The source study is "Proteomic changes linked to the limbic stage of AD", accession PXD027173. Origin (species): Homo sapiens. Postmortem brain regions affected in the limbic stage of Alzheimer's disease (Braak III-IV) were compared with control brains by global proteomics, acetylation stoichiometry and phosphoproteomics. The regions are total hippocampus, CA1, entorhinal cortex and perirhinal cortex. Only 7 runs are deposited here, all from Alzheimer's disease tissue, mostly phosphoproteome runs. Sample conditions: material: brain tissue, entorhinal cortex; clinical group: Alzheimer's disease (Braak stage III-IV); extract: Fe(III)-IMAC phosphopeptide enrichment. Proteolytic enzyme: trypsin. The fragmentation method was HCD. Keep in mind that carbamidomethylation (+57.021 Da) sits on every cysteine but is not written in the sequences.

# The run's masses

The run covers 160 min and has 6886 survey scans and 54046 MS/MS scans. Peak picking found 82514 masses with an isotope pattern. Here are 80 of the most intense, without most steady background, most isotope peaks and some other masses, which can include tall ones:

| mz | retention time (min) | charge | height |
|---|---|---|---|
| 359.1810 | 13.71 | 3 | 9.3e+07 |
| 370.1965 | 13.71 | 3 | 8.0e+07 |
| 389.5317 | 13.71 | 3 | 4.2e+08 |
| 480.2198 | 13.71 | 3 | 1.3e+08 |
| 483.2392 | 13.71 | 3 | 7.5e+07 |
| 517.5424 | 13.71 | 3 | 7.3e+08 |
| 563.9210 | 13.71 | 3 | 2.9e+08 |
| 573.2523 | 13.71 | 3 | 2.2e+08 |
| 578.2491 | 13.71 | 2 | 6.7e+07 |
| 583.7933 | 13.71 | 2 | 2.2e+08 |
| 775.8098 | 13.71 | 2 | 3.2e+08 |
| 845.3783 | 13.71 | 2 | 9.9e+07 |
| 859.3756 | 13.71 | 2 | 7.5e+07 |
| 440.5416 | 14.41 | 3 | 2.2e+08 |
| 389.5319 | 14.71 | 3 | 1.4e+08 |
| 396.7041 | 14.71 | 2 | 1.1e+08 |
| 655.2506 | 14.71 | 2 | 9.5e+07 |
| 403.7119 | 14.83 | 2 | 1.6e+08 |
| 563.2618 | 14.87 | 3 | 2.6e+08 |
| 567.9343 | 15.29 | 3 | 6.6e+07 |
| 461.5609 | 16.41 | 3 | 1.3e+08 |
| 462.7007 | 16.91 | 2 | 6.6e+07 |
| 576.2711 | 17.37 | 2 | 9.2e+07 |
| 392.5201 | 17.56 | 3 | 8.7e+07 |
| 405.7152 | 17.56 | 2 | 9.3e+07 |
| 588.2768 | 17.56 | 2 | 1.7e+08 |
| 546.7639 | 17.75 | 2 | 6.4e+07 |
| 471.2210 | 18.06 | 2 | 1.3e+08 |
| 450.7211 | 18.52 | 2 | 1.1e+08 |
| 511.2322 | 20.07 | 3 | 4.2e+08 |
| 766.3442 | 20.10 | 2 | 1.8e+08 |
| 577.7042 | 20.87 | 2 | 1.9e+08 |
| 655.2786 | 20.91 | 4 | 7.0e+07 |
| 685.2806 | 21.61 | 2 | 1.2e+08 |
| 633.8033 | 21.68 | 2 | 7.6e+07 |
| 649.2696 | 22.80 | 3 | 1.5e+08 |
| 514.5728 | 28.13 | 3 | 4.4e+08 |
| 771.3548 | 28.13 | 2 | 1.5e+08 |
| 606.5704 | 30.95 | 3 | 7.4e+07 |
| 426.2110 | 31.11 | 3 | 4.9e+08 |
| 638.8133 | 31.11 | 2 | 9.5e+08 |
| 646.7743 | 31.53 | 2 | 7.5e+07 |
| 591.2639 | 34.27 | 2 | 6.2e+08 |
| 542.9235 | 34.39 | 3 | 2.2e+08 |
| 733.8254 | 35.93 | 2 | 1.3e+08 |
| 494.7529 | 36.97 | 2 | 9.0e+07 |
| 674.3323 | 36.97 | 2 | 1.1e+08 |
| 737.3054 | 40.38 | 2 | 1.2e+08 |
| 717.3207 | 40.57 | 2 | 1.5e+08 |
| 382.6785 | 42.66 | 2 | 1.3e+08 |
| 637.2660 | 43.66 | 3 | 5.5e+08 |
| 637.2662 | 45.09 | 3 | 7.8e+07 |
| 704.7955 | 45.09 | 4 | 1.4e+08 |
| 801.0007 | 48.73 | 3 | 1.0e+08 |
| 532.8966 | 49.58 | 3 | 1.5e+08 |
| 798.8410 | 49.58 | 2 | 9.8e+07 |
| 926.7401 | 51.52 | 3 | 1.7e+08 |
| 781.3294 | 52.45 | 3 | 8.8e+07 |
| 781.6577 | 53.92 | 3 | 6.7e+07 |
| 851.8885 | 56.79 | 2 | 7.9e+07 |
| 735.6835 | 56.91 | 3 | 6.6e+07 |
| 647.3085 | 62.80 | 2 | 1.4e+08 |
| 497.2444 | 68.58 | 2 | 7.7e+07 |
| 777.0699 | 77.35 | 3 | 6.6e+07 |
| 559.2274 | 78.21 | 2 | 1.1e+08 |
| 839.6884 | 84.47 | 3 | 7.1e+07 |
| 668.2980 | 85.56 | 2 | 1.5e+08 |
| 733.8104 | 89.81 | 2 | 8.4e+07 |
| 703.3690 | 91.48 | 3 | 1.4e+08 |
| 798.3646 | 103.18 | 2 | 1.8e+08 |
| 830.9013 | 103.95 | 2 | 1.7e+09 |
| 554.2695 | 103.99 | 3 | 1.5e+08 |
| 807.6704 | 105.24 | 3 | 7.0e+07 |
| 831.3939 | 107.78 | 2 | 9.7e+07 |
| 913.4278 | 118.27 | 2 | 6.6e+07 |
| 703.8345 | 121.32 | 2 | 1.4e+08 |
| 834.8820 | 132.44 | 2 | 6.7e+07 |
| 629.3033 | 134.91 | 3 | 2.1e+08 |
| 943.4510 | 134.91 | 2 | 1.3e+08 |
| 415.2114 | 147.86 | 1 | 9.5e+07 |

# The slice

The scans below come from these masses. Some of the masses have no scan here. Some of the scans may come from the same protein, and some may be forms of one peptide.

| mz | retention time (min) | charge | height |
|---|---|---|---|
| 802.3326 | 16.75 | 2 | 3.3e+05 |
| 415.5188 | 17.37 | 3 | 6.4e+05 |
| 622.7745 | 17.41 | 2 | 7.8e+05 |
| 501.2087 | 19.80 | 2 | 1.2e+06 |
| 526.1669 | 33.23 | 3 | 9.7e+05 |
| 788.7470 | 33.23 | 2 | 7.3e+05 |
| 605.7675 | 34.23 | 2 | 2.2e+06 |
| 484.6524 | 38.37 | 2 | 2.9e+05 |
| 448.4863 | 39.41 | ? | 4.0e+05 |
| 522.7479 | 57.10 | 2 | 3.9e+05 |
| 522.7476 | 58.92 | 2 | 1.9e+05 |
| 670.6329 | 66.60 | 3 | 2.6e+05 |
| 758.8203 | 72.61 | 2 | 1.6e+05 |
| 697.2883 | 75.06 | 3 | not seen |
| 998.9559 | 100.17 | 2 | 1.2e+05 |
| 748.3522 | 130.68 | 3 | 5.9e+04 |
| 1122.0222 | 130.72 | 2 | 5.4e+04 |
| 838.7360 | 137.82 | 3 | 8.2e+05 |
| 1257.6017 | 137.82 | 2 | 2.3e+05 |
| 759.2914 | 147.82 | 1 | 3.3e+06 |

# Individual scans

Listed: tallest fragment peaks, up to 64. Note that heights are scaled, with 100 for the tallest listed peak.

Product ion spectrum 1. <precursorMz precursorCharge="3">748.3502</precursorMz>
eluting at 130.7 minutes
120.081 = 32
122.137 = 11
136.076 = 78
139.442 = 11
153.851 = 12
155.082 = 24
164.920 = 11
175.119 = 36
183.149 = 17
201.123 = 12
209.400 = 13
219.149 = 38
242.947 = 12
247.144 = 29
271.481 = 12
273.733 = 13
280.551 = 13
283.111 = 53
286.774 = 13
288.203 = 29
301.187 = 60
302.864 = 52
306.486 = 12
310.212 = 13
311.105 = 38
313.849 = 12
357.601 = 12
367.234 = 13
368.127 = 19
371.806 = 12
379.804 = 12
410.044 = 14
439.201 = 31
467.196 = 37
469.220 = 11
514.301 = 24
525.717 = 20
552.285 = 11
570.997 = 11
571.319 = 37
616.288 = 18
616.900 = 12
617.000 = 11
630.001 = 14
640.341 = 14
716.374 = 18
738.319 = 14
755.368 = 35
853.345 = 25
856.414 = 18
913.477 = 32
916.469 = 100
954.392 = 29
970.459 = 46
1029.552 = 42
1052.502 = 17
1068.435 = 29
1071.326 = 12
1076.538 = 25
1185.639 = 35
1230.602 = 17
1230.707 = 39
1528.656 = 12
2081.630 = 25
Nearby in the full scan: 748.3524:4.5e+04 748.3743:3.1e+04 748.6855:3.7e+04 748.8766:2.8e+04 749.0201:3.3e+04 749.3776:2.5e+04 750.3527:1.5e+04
Annotated peaks: y1 +R 175.119; y2 +L 288.203; y5 +GPE 571.319; y6 +S(ph) 738.319; y7 +D 853.345; y8 +T 954.392; y9 +N 1068.435; b2 +VF 247.144; b5 +GPI 514.301; b9 913.477; b10 +Y 1076.538; y6-H3PO4 640.341; y7-H3PO4 755.368; y8-H3PO4 856.414; y9-H2O^2 525.717; a2 219.149; PIV internal 310.212; GPIV internal 367.234; imm(F) 120.081; imm(Y) 136.076
Likeliest peptide: VFGPIVNEGYVNTDS(ph)GPELR, probability 0.95
Protein: Synaptogyrin-3 (SYNGR3, O43761)

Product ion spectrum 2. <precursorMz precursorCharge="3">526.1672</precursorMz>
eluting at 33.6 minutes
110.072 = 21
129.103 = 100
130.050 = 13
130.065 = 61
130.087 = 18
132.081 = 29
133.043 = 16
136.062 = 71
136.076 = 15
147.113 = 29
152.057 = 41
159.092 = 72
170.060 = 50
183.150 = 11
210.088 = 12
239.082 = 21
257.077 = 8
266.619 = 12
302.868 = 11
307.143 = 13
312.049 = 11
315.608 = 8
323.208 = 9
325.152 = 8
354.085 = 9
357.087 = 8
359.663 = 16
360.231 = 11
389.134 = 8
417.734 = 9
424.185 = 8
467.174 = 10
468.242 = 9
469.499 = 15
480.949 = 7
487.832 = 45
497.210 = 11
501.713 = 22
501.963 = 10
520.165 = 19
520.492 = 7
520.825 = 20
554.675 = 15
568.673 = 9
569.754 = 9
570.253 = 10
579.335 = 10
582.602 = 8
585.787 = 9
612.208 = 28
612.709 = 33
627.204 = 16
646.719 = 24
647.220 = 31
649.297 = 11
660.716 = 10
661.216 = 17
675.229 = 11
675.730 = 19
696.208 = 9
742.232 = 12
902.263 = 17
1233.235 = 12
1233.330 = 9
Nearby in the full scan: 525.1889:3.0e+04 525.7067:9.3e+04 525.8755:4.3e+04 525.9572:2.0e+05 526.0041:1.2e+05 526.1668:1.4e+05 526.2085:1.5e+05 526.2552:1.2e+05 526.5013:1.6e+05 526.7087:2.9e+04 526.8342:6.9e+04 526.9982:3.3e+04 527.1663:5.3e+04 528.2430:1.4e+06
Annotated peaks: y1 +K 147.113; y2 +C 307.143; y3 +C 467.174; y4 +C 627.204; y5 +D 742.232; y6 +C 902.263; y7^2 +H 520.165; y9^2 +PS 612.208; b2 +WS(ph) 354.085; b5 +PSH 675.229; y1-H2O 129.103; y1-NH3 130.087; y8-H2O^2 554.675; y10-H3PO4^2 646.719; precursor-NH3^3 520.492; imm(H) 110.072; imm(C(cam)) 133.043; imm(W) 159.092; y9^2+i 612.709; y10-H3PO4^2+i 647.220
Likeliest peptide: WS(ph)PSHCDCCCK, probability 0.98
Protein: BTB/POZ domain-containing protein KCTD16 (KCTD16, Q68DU8)

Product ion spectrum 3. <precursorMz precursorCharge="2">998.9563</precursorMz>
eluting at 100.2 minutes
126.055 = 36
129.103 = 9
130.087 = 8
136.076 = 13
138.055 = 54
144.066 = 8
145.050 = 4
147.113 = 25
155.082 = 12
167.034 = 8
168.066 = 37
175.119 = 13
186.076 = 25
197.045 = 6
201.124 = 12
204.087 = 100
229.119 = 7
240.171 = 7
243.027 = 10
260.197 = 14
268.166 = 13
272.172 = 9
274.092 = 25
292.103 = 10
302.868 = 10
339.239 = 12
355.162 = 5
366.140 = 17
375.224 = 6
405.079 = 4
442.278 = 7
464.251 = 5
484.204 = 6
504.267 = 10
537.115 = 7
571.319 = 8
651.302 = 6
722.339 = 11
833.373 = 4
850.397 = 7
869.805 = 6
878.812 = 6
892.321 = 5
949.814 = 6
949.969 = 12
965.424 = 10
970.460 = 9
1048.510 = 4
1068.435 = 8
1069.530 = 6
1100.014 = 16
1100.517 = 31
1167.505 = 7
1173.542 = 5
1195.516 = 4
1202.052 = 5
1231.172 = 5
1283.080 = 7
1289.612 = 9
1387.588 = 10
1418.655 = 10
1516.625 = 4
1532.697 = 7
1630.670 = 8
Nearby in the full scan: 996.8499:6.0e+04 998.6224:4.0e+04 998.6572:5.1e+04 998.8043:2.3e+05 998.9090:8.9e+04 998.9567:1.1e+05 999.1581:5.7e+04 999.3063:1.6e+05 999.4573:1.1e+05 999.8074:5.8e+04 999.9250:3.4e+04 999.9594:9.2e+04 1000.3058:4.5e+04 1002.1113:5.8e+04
Against scan 1, this peptide measures about 246.13 Da lighter. The peaks in common include scan 1's y1, y5 and y9. Shifted by that mass: that scan's b5 to 268.166 (b3 here).
Annotated peaks: y1 +R 175.119; y5 571.319; y9 1068.435; y10 +V 1167.505; y12 +GY 1387.588; y13 +E 1516.625; y14 +N 1630.670; b2 +GP 155.082; b3 +I 268.166; y10-H3PO4 1069.530; y12-H3PO4 1289.612; y13-H3PO4 1418.655; y14-H3PO4 1532.697; b5-NH3 464.251; a3 240.171; precursor-H3PO4^2 949.969; imm(Y) 136.076
Likeliest peptide: GPIVNEGYVNTDS(ph)GPELR, probability 0.75; or GPIVNEGYVNT(ph)DSGPELR, probability 0.25
Positional isomers that this scan does not fully resolve.
Protein: Synaptogyrin-3 (SYNGR3, O43761)

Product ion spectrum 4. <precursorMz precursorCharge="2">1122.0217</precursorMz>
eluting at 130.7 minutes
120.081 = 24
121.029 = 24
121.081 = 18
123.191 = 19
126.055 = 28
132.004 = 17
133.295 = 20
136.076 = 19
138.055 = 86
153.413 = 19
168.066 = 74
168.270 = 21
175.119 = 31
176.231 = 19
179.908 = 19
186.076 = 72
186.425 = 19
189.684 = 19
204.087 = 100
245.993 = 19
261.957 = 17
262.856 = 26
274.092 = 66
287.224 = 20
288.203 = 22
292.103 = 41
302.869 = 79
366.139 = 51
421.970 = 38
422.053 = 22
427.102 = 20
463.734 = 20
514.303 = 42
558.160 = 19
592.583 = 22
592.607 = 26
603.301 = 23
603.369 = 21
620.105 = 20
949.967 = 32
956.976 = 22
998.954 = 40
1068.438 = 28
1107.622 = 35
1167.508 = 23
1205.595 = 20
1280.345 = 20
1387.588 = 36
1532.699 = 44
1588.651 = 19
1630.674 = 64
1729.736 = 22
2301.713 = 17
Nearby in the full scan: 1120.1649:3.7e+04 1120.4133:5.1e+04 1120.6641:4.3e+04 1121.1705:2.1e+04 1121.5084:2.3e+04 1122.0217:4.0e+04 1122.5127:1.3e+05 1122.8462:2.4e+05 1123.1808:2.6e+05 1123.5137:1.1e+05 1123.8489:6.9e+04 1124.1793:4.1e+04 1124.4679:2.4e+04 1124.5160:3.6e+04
The same neutral mass as scan 1, in a different charge state and at about the same time. Shared peaks include scan 1's b5, y1, y2 and y9.
Annotated peaks: y1 +R 175.119; y2 +L 288.203; y9 1068.438; y10 +V 1167.508; y12 +GY 1387.588; y14 +NE 1630.674; y18^2 998.954; b5 514.303; b16 1729.736; y14-H3PO4 1532.699; y18-H3PO4^2 949.967; imm(F) 120.081; imm(Y) 136.076
Likeliest peptide: VFGPIVNEGYVNTDS(ph)GPELR, probability 0.70; or VFGPIVNEGYVNT(ph)DSGPELR, probability 0.20
Positional isomers that this scan does not fully resolve.
Protein: Synaptogyrin-3 (SYNGR3, O43761)

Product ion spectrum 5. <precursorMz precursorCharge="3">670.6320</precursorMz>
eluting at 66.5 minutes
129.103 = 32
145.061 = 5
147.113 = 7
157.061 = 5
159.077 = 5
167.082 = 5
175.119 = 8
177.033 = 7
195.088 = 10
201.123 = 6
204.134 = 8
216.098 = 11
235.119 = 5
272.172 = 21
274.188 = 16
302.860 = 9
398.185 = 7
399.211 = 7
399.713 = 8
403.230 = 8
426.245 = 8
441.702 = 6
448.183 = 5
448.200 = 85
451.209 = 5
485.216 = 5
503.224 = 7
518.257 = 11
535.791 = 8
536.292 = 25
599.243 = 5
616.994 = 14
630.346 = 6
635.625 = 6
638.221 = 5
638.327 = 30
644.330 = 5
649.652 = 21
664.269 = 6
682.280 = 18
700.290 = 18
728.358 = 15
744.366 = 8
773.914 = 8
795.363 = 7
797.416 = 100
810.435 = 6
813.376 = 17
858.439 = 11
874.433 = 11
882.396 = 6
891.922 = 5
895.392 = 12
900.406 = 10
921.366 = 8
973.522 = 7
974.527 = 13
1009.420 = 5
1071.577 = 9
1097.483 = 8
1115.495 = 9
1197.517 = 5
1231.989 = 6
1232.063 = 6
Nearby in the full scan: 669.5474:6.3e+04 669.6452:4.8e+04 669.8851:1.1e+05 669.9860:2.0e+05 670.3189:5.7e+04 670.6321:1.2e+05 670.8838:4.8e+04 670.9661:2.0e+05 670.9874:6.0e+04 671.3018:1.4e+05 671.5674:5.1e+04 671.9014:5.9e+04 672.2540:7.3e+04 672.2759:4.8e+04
Annotated peaks: y1 +R 175.119; y2 +V 274.188; y3 +E 403.230; y4 +D 518.257; y7 +PS(ph)I 895.392; y7^2 448.200; y10 +SSQ 1197.517; b2 +GH 195.088; b6 599.243; b7 +T 700.290; b8 +L 813.376; b9 +S 900.406; b11 +SQ 1115.495; y7-H3PO4 797.416; y7-H3PO4^2 399.211; y8-H2O^2 503.224; b7-H2O 682.280; b8-H2O 795.363; b8-H2O^2 398.185; b9-H2O 882.396; b9-H2O^2 441.702; b10-H2O^2 485.216; b11-H2O 1097.483; LS internal 201.123; SQ internal 216.098
Likeliest peptide: GHSETSTLSSQPS(ph)IDEVR, probability 0.99
Protein: UPF0606 protein KIAA1549L (KIAA1549L, Q6ZVL6)

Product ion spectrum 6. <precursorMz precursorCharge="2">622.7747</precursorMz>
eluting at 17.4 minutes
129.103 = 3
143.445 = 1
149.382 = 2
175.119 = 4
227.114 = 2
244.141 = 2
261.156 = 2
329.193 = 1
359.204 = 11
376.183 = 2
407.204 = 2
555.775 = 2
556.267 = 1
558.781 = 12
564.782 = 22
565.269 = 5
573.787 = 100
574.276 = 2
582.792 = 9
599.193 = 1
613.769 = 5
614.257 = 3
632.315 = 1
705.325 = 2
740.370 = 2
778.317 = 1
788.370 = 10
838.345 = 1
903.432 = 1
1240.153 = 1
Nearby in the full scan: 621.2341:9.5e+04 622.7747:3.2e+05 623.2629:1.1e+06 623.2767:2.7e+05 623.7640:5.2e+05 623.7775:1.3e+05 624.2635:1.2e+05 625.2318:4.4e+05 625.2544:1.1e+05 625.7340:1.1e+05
Annotated peaks: y1 +R 175.119; y3 +PS 359.204; y7 838.345; b2 +SR 244.141; b3 +Y 407.204; b5 +PQ 632.315; y7-H3PO4 740.370; y8-H3PO4 903.432; b2-NH3 227.114; b7-H3PO4 788.370; precursor-H3PO4^2 573.787; precursor-H2O^2 613.769; precursor-NH3^2 614.257
Likeliest peptide: SRYPQSS(ph)PSR, probability 0.85; or SRYPQS(ph)SPSR, probability 0.15
Positional isomers that this scan does not fully resolve.
Protein: UPF0606 protein KIAA1549L (KIAA1549L, Q6ZVL6)

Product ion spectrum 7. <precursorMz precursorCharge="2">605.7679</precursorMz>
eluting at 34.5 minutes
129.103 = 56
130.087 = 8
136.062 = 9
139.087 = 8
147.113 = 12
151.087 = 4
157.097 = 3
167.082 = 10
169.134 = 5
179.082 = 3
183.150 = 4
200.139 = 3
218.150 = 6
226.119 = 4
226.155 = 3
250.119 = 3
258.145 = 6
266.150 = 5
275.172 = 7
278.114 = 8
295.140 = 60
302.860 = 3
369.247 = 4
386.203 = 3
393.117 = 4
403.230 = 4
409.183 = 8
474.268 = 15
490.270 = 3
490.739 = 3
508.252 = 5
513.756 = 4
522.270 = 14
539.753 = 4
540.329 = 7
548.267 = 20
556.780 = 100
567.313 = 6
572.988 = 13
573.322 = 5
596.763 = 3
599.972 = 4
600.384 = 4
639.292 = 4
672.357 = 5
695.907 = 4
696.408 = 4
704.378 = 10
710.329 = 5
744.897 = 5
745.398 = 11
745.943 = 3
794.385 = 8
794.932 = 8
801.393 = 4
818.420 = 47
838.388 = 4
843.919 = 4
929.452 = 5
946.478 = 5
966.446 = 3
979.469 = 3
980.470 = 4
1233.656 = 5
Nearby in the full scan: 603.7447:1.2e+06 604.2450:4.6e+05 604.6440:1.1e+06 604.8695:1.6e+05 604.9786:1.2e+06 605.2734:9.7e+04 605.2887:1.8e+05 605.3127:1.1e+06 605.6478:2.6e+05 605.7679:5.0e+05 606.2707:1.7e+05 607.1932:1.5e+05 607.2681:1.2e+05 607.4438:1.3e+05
Annotated peaks: y1 +K 147.113; y2 +Q 275.172; y3 +Q 403.230; y4 +A 474.268; y6 +VM 704.378; y7 +N 818.420; y8 +Q 946.478; y9^2 +P 522.270; b3 +S(ph)PQ 393.117; y1-H2O 129.103; y1-NH3 130.087; y2-NH3 258.145; y3-NH3 386.203; y7-NH3 801.393; y8-NH3 929.452; y9-NH3^2 513.756; b2-H3PO4 167.082; b3-H3PO4 295.140; b4-H3PO4 409.183; b5-H3PO4 508.252; b6-H3PO4 639.292; b7-H3PO4 710.329; b8-H3PO4 838.388; b9-H3PO4 966.446; precursor-H3PO4^2 556.780; precursor-H2O^2 596.763; PQ internal 226.119
Likeliest peptide: S(ph)PQNVMAQQK, probability 0.99
Protein: UPF0606 protein KIAA1549L (KIAA1549L, Q6ZVL6)

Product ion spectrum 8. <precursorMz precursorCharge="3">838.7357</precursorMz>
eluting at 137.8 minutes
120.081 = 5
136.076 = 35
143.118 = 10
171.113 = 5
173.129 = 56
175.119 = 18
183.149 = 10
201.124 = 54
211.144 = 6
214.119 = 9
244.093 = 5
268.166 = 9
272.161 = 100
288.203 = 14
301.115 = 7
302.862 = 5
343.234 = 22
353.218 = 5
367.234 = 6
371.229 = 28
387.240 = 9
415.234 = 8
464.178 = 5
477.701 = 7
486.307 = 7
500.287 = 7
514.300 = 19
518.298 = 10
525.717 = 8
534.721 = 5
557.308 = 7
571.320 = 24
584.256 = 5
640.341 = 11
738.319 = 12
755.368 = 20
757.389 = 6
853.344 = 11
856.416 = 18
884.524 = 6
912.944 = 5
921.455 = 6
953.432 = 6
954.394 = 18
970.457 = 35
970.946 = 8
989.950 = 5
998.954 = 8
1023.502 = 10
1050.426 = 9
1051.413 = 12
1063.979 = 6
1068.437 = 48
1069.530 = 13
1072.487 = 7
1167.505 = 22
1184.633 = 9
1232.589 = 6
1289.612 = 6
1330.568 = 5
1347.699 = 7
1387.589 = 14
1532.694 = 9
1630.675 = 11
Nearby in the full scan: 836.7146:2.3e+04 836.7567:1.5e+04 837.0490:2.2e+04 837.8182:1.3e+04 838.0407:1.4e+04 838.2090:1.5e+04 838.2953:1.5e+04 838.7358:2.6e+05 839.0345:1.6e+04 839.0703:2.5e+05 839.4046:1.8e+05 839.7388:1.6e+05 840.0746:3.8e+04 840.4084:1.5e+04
Relative to scan 1, the neutral mass is about 271.16 Da heavier. Recurring here: scan 1's y1, y2, y5, y6, y7, y8 and y9. Shifted by that mass: that scan's b2 to 518.298 (b5 here), b9 to 1184.633 (b12 here), b10 to 1347.699 (b13 here).
Annotated peaks: y1 +R 175.119; y2 +L 288.203; y4 +PE 514.300; y5 +G 571.320; y6 +S(ph) 738.319; y7 +D 853.344; y8 +T 954.394; y8^2 477.701; y9 +N 1068.437; y9^2 534.721; y10 +V 1167.505; y10^2 584.256; y11 +Y 1330.568; y12 +G 1387.589; y14 +NE 1630.675; y18^2 998.954; y19^2 +F 1072.487; b2 +SI 201.124; b3 +A 272.161; b4 +V 371.229; b5 +F 518.298; b9 884.524; b12 +NEG 1184.633; b13 +Y 1347.699; y6-H3PO4 640.341; y7-H3PO4 755.368; y8-H3PO4 856.416; y9-H2O 1050.426; y9-NH3 1051.413; y9-H2O^2 525.717; y10-H3PO4 1069.530; y11-H3PO4 1232.589; y12-H3PO4 1289.612; y14-H3PO4 1532.694; y17-H3PO4^2 921.455; y18-H2O^2 989.950; y19-H3PO4^2 1023.502; y19-NH3^2 1063.979; b4-H2O 353.218; b5-H2O 500.287; b6-H2O 557.308; a2 173.129; a4 343.234; AV-CO internal 143.118; AV internal 171.113; PI-CO internal 183.149; PI internal 211.144; VN internal 214.119; NE internal 244.093; GPI internal 268.166; NEG internal 301.115; GPIV internal 367.234; FGPI internal 415.234; NEGY internal 464.178; imm(F) 120.081; imm(Y) 136.076
Likeliest peptide: SIAVFGPIVNEGYVNTDS(ph)GPELR, probability 0.99
Protein: Synaptogyrin-3 (SYNGR3, O43761)

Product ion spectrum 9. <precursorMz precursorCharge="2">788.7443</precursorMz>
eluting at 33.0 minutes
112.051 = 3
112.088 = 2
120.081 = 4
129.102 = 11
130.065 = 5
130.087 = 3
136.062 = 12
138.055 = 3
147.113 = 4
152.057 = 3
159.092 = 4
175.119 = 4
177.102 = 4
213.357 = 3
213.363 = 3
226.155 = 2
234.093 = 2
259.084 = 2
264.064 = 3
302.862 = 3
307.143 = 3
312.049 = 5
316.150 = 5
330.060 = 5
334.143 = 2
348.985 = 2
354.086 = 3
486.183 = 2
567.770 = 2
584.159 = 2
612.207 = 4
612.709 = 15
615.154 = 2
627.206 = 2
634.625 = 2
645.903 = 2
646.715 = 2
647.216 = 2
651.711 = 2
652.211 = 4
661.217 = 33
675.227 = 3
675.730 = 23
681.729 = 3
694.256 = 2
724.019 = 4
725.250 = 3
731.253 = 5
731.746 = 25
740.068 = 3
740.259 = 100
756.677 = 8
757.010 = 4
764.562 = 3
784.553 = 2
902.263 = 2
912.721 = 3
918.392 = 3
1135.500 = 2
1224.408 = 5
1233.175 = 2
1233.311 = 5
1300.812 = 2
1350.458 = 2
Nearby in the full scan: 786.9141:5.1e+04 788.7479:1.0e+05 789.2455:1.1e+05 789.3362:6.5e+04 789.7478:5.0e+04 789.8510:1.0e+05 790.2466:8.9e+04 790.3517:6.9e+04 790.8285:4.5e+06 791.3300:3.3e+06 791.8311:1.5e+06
Same neutral mass as scan 2, in a different charge state. Shared peaks include scan 2's b2, b5, y1, y2, y4, y6 and y9^2.
Annotated peaks: y1 +K 147.113; y2 +C 307.143; y4 +CC 627.206; y6 +CD 902.263; y9^2 +PSH 612.207; b2 +WS(ph) 354.086; b5 +PSH 675.227; y1-H2O 129.102; y1-NH3 130.087; y10-H3PO4^2 646.715; imm(W) 159.092; y10-H3PO4^2+i 647.216
Likeliest peptide: WS(ph)PSHCDCCCK, probability 0.90
Protein: BTB/POZ domain-containing protein KCTD16 (KCTD16, Q68DU8)

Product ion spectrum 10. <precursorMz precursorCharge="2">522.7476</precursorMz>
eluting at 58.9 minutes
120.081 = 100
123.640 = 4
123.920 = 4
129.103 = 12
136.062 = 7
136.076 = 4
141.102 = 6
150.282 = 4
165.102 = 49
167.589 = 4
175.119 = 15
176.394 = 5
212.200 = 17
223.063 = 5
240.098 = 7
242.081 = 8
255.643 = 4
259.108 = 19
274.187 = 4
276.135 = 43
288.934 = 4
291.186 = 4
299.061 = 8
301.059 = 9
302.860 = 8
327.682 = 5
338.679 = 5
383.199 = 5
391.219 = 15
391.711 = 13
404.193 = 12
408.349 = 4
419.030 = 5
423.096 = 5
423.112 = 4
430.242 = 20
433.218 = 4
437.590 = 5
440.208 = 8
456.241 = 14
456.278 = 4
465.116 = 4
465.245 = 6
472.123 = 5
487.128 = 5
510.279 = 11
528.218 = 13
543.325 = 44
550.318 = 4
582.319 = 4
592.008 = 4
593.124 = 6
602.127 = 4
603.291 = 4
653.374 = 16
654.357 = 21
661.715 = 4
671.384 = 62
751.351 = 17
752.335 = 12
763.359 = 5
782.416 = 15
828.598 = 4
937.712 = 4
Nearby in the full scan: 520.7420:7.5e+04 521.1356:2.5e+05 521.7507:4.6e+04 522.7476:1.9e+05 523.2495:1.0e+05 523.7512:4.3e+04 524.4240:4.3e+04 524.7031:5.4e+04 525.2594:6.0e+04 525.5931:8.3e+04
Annotated peaks: y1 +R 175.119; y2 +V 274.187; y4 +S(ph)S 528.218; b2 +FQ 276.135; b3 +Q 404.193; y4-H3PO4 430.242; y5-H3PO4 543.325; y6-H3PO4 671.384; y6-H2O 751.351; y6-NH3 752.335; y7-H2O^2 440.208; b2-NH3 259.108; imm(F) 120.081
Likeliest peptide: FQQIS(ph)SVR, probability 0.80; or FQQISS(ph)VR, probability 0.20
Positional isomers that this scan does not fully resolve.
Protein: Synaptogyrin-3 (SYNGR3, O43761)

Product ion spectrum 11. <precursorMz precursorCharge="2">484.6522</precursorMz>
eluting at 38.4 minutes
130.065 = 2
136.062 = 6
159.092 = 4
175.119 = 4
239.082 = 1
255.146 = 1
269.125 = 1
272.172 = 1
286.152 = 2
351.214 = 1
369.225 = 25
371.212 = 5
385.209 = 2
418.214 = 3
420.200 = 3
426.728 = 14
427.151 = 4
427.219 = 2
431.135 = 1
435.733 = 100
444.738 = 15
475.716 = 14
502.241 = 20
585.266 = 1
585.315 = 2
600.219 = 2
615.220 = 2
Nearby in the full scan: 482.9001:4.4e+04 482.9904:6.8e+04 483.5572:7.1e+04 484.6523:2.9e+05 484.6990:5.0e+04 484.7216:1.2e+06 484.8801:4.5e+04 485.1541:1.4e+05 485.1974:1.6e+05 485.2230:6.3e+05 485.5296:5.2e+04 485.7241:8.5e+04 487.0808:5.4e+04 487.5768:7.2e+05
Annotated peaks: y3 +HCD 431.135; y5 +PS 615.220; imm(W) 159.092
Likeliest peptide: WS(ph)PSHCD, probability 0.45
Protein: BTB/POZ domain-containing protein KCTD16 (KCTD16, Q68DU8), if the peptide is right

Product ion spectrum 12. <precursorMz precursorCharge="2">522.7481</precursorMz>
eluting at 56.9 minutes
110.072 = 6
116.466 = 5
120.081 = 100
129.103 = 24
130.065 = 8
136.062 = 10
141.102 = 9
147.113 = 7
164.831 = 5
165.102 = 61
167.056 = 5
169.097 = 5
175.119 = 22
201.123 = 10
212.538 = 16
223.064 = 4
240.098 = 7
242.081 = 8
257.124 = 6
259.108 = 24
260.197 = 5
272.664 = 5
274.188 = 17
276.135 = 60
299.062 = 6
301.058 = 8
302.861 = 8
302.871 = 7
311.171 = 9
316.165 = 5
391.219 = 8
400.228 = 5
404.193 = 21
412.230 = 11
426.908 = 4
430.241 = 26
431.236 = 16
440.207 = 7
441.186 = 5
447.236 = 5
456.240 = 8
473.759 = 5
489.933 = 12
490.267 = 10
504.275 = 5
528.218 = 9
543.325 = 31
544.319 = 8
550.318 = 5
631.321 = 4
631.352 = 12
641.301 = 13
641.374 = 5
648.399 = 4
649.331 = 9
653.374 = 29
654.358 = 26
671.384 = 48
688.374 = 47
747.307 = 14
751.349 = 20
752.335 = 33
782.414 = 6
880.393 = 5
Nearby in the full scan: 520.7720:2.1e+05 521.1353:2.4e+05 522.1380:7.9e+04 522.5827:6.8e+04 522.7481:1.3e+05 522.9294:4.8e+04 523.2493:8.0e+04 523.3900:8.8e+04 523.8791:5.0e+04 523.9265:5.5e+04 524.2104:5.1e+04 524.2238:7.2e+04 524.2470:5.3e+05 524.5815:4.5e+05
Annotated peaks: y1 +R 175.119; y2 +V 274.188; y3 +S(ph) 441.186; y4 +S 528.218; y5 +I 641.301; b2 +FQ 276.135; b3 +Q 404.193; y4-H3PO4 430.241; y5-H3PO4 543.325; y6-H3PO4 671.384; y6-H2O 751.349; y6-NH3 752.335; y7-NH3 880.393; y7-H3PO4^2 400.228; y7-H2O^2 440.207; b2-NH3 259.108; precursor-H3PO4^2 473.759; IS internal 201.123; QQ internal 257.124; imm(F) 120.081
Likeliest peptide: FQQISS(ph)VR, probability 0.90; or FQQIS(ph)SVR, probability 0.05
Positional isomers that this scan does not fully resolve.
Protein: Synaptogyrin-3 (SYNGR3, O43761)

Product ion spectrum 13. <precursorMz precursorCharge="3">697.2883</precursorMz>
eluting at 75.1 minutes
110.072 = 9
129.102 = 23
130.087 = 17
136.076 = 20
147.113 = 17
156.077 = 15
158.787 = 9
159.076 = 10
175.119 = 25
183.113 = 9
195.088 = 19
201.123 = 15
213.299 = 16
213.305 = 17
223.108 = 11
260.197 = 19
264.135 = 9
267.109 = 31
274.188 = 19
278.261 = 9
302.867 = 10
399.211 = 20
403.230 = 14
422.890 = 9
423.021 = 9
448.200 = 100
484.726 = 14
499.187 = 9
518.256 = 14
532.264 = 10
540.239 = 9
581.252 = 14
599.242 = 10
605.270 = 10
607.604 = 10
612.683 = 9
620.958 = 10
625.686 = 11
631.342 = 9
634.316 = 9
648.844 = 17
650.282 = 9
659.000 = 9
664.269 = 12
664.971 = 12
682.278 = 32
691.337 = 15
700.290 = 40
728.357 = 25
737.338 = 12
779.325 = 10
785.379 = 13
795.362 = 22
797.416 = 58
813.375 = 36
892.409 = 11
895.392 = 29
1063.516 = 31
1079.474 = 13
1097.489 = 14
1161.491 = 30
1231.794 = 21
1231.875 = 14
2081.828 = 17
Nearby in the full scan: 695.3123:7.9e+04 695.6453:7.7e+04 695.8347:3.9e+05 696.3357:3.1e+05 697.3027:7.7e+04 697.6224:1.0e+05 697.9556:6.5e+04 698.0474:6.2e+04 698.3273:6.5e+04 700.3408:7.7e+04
Compared with scan 5, this peptide measures about 79.97 Da heavier. The peaks in common include that scan's b7, b8, y1, y2, y3, y4, y7 and y7^2.
Annotated peaks: y1 +R 175.119; y2 +V 274.188; y3 +E 403.230; y4 +D 518.256; y5 +I 631.342; y7 +PS(ph) 895.392; y7^2 448.200; b2 +GH 195.088; b6 599.242; b7 +T 700.290; b8 +L 813.375; y7-H3PO4 797.416; y7-H3PO4^2 399.211; b7-H2O 682.278; b8-H2O 795.362; b11-H3PO4 1097.489; a8 785.379; LS-H2O internal 183.113; LS internal 201.123; imm(H) 110.072
Likeliest peptide: GHSETSTLSS(ph)QPS(ph)IDEVR, probability 0.50; or GHSETSTLS(ph)SQPS(ph)IDEVR, probability 0.50
Positional isomers that this scan does not fully resolve.
Protein: UPF0606 protein KIAA1549L (KIAA1549L, Q6ZVL6)

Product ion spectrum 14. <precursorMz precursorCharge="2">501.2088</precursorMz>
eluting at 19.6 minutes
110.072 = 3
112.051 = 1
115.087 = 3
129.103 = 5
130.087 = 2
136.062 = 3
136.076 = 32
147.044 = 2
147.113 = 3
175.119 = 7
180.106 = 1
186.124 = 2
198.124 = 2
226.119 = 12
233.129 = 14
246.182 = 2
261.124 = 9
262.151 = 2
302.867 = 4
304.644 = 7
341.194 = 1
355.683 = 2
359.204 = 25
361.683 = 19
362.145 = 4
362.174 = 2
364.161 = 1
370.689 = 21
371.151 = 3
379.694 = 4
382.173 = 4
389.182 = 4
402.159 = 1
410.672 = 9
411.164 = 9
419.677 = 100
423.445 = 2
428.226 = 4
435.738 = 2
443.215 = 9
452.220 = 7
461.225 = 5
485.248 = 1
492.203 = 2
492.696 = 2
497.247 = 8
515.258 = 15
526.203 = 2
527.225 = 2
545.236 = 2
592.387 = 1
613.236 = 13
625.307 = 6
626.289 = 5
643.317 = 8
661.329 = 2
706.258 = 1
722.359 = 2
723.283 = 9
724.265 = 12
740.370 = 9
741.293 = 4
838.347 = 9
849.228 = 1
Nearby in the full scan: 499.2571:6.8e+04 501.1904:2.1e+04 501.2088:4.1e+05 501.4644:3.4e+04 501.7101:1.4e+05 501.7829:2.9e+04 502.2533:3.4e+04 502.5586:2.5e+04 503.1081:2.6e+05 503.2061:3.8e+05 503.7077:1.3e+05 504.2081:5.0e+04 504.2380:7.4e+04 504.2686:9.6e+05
Relative to scan 6, this peptide measures about 243.13 Da lighter. Recurring here: that scan's y1, y3 and y7. Shifted by that mass: scan 6's b5 to 389.182 (b3 here).
Annotated peaks: y1 +R 175.119; y2 +S 262.151; y3 +P 359.204; y4 +S(ph) 526.203; y5 +S 613.236; y6 +Q 741.293; y6^2 371.151; y7 +P 838.347; y7^2 419.677; b2 +YP 261.124; b3 +Q 389.182; y3-H2O 341.194; y4-H3PO4 428.226; y5-H3PO4 515.258; y6-H3PO4 643.317; y6-H2O 723.283; y6-NH3 724.265; y6-H2O^2 362.145; y7-H3PO4 740.370; y7-H3PO4^2 370.689; y7-H2O^2 410.672; y7-NH3^2 411.164; b5-H3PO4 545.236; a2 233.129; precursor-H3PO4^2 452.220; precursor-H2O^2 492.203; precursor-NH3^2 492.696; PQ-CO internal 198.124; PQ internal 226.119; imm(Y) 136.076
Likeliest peptide: YPQSS(ph)PSR, probability 0.99
Protein: UPF0606 protein KIAA1549L (KIAA1549L, Q6ZVL6)

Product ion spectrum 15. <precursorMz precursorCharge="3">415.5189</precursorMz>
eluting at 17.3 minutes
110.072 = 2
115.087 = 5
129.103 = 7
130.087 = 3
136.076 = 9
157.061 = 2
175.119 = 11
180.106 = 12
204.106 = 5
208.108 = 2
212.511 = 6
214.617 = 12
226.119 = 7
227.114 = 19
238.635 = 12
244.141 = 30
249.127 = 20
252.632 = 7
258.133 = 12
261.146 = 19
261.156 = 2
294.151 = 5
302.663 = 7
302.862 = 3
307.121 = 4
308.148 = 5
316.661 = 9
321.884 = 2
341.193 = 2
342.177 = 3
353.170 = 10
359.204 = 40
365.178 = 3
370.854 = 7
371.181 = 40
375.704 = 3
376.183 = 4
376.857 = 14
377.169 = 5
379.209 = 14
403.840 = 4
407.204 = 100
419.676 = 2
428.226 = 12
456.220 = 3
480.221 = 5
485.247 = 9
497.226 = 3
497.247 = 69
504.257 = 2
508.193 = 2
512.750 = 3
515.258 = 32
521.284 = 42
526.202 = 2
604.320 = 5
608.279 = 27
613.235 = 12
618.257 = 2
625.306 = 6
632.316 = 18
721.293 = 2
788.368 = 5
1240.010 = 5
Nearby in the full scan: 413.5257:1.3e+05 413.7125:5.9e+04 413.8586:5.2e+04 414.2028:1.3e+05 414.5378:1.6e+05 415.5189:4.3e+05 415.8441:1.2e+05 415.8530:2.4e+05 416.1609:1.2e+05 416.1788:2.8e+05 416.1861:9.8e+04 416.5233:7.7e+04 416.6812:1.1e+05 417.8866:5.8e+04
Same neutral mass as scan 6, at another charge and at about the same time. The peaks in common include that scan's b2, b3, b5, y1 and y3.
Annotated peaks: y1 +R 175.119; y3 +PS 359.204; y3^2 180.106; y4 +S(ph) 526.202; y5 +S 613.235; y5^2 307.121; y7^2 +PQ 419.676; b2 +SR 244.141; b3 +Y 407.204; b3^2 204.106; b4 +P 504.257; b4^2 252.632; b5 +Q 632.316; b5^2 316.661; y3-H2O 341.193; y3-NH3 342.177; y4-H3PO4 428.226; y4-H2O 508.193; y4-H3PO4^2 214.617; y5-H3PO4 515.258; y5-H3PO4^2 258.133; b2-NH3 227.114; b5-NH3^2 308.148; b7-H3PO4 788.368; a3 379.209; a5 604.320; PQ internal 226.119; imm(Y) 136.076
Likeliest peptide: SRYPQSS(ph)PSR, probability 0.99
Protein: UPF0606 protein KIAA1549L (KIAA1549L, Q6ZVL6)

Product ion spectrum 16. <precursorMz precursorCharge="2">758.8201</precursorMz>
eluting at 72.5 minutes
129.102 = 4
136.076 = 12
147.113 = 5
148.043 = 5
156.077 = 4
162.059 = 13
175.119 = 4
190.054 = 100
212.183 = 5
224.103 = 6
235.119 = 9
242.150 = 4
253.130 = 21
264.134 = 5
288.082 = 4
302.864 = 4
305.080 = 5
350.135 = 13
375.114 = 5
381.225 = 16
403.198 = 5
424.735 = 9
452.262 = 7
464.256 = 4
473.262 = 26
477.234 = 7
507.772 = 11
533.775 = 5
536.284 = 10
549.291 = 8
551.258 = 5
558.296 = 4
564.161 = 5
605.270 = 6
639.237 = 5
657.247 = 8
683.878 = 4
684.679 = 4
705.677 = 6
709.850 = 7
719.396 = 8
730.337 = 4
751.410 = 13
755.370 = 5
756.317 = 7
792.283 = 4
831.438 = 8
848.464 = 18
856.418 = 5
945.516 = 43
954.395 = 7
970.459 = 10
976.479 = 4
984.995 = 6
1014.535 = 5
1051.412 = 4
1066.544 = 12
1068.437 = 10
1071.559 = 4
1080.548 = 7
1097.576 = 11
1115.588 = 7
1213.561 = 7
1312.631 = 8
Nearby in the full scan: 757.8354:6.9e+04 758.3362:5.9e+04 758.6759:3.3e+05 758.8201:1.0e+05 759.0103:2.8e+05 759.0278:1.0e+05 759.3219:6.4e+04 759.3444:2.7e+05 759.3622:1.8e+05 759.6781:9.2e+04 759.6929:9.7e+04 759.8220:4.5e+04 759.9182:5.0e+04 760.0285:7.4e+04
Against scan 1, the neutral mass is about 726.40 Da lighter. The peaks in common include scan 1's y1, y8 and y9. Shifted by that mass: scan 1's b10 to 350.135 (b3 here).
Annotated peaks: y1 +R 175.119; y8 954.395; y9 +N 1068.437; b3 +EGY 350.135; y7-H3PO4 755.370; y8-H3PO4 856.418; y9-H3PO4 970.459; y9-NH3 1051.412; imm(Y) 136.076
Likeliest peptide: EGYVNTDS(ph)GPELR, probability 0.75; or EGYVNT(ph)DSGPELR, probability 0.15
Positional isomers that this scan does not fully resolve.
Protein: Synaptogyrin-3 (SYNGR3, O43761)

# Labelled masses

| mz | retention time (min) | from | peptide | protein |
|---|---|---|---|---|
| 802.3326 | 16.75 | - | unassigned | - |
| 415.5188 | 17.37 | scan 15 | SRYPQSS(ph)PSR | KIAA1549L |
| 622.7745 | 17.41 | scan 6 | SRYPQSS(ph)PSR (site uncertain) | KIAA1549L |
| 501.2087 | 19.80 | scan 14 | YPQSS(ph)PSR | KIAA1549L |
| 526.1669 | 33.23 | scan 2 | WS(ph)PSHCDCCCK | KCTD16 |
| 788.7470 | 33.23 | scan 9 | WS(ph)PSHCDCCCK | KCTD16 |
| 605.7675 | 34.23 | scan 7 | S(ph)PQNVMAQQK | KIAA1549L |
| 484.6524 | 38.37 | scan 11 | WS(ph)PSHCD (only a guess) | KCTD16, if the peptide is right |
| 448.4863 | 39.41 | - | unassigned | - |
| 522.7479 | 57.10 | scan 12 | FQQISS(ph)VR (site uncertain) | SYNGR3 |
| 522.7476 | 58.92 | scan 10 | FQQIS(ph)SVR (site uncertain) | SYNGR3 |
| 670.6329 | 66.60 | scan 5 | GHSETSTLSSQPS(ph)IDEVR | KIAA1549L |
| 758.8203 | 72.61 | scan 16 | EGYVNTDS(ph)GPELR (site uncertain) | SYNGR3 |
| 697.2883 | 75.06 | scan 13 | GHSETSTLSS(ph)QPS(ph)IDEVR (site uncertain) | KIAA1549L |
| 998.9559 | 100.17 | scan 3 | GPIVNEGYVNTDS(ph)GPELR (site uncertain) | SYNGR3 |
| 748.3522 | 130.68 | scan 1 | VFGPIVNEGYVNTDS(ph)GPELR | SYNGR3 |
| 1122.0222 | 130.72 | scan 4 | VFGPIVNEGYVNTDS(ph)GPELR (site uncertain) | SYNGR3 |
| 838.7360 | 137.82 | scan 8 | SIAVFGPIVNEGYVNTDS(ph)GPELR | SYNGR3 |
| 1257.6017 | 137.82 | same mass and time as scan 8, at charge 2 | SIAVFGPIVNEGYVNTDS(ph)GPELR | SYNGR3 |
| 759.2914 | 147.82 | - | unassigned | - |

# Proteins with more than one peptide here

- Scans 1, 3, 4, 8, 10, 12 and 16: 5 peptides of Synaptogyrin-3 (SYNGR3, O43761). These scans cover residues 36-58 and 92-99 of its 229 residues.
- Scans 5, 6, 7, 13, 14 and 15: 4 peptides of UPF0606 protein KIAA1549L (KIAA1549L, Q6ZVL6). These scans cover residues 1310-1319, 1534-1551 and 1769-1778 of its 1849 residues.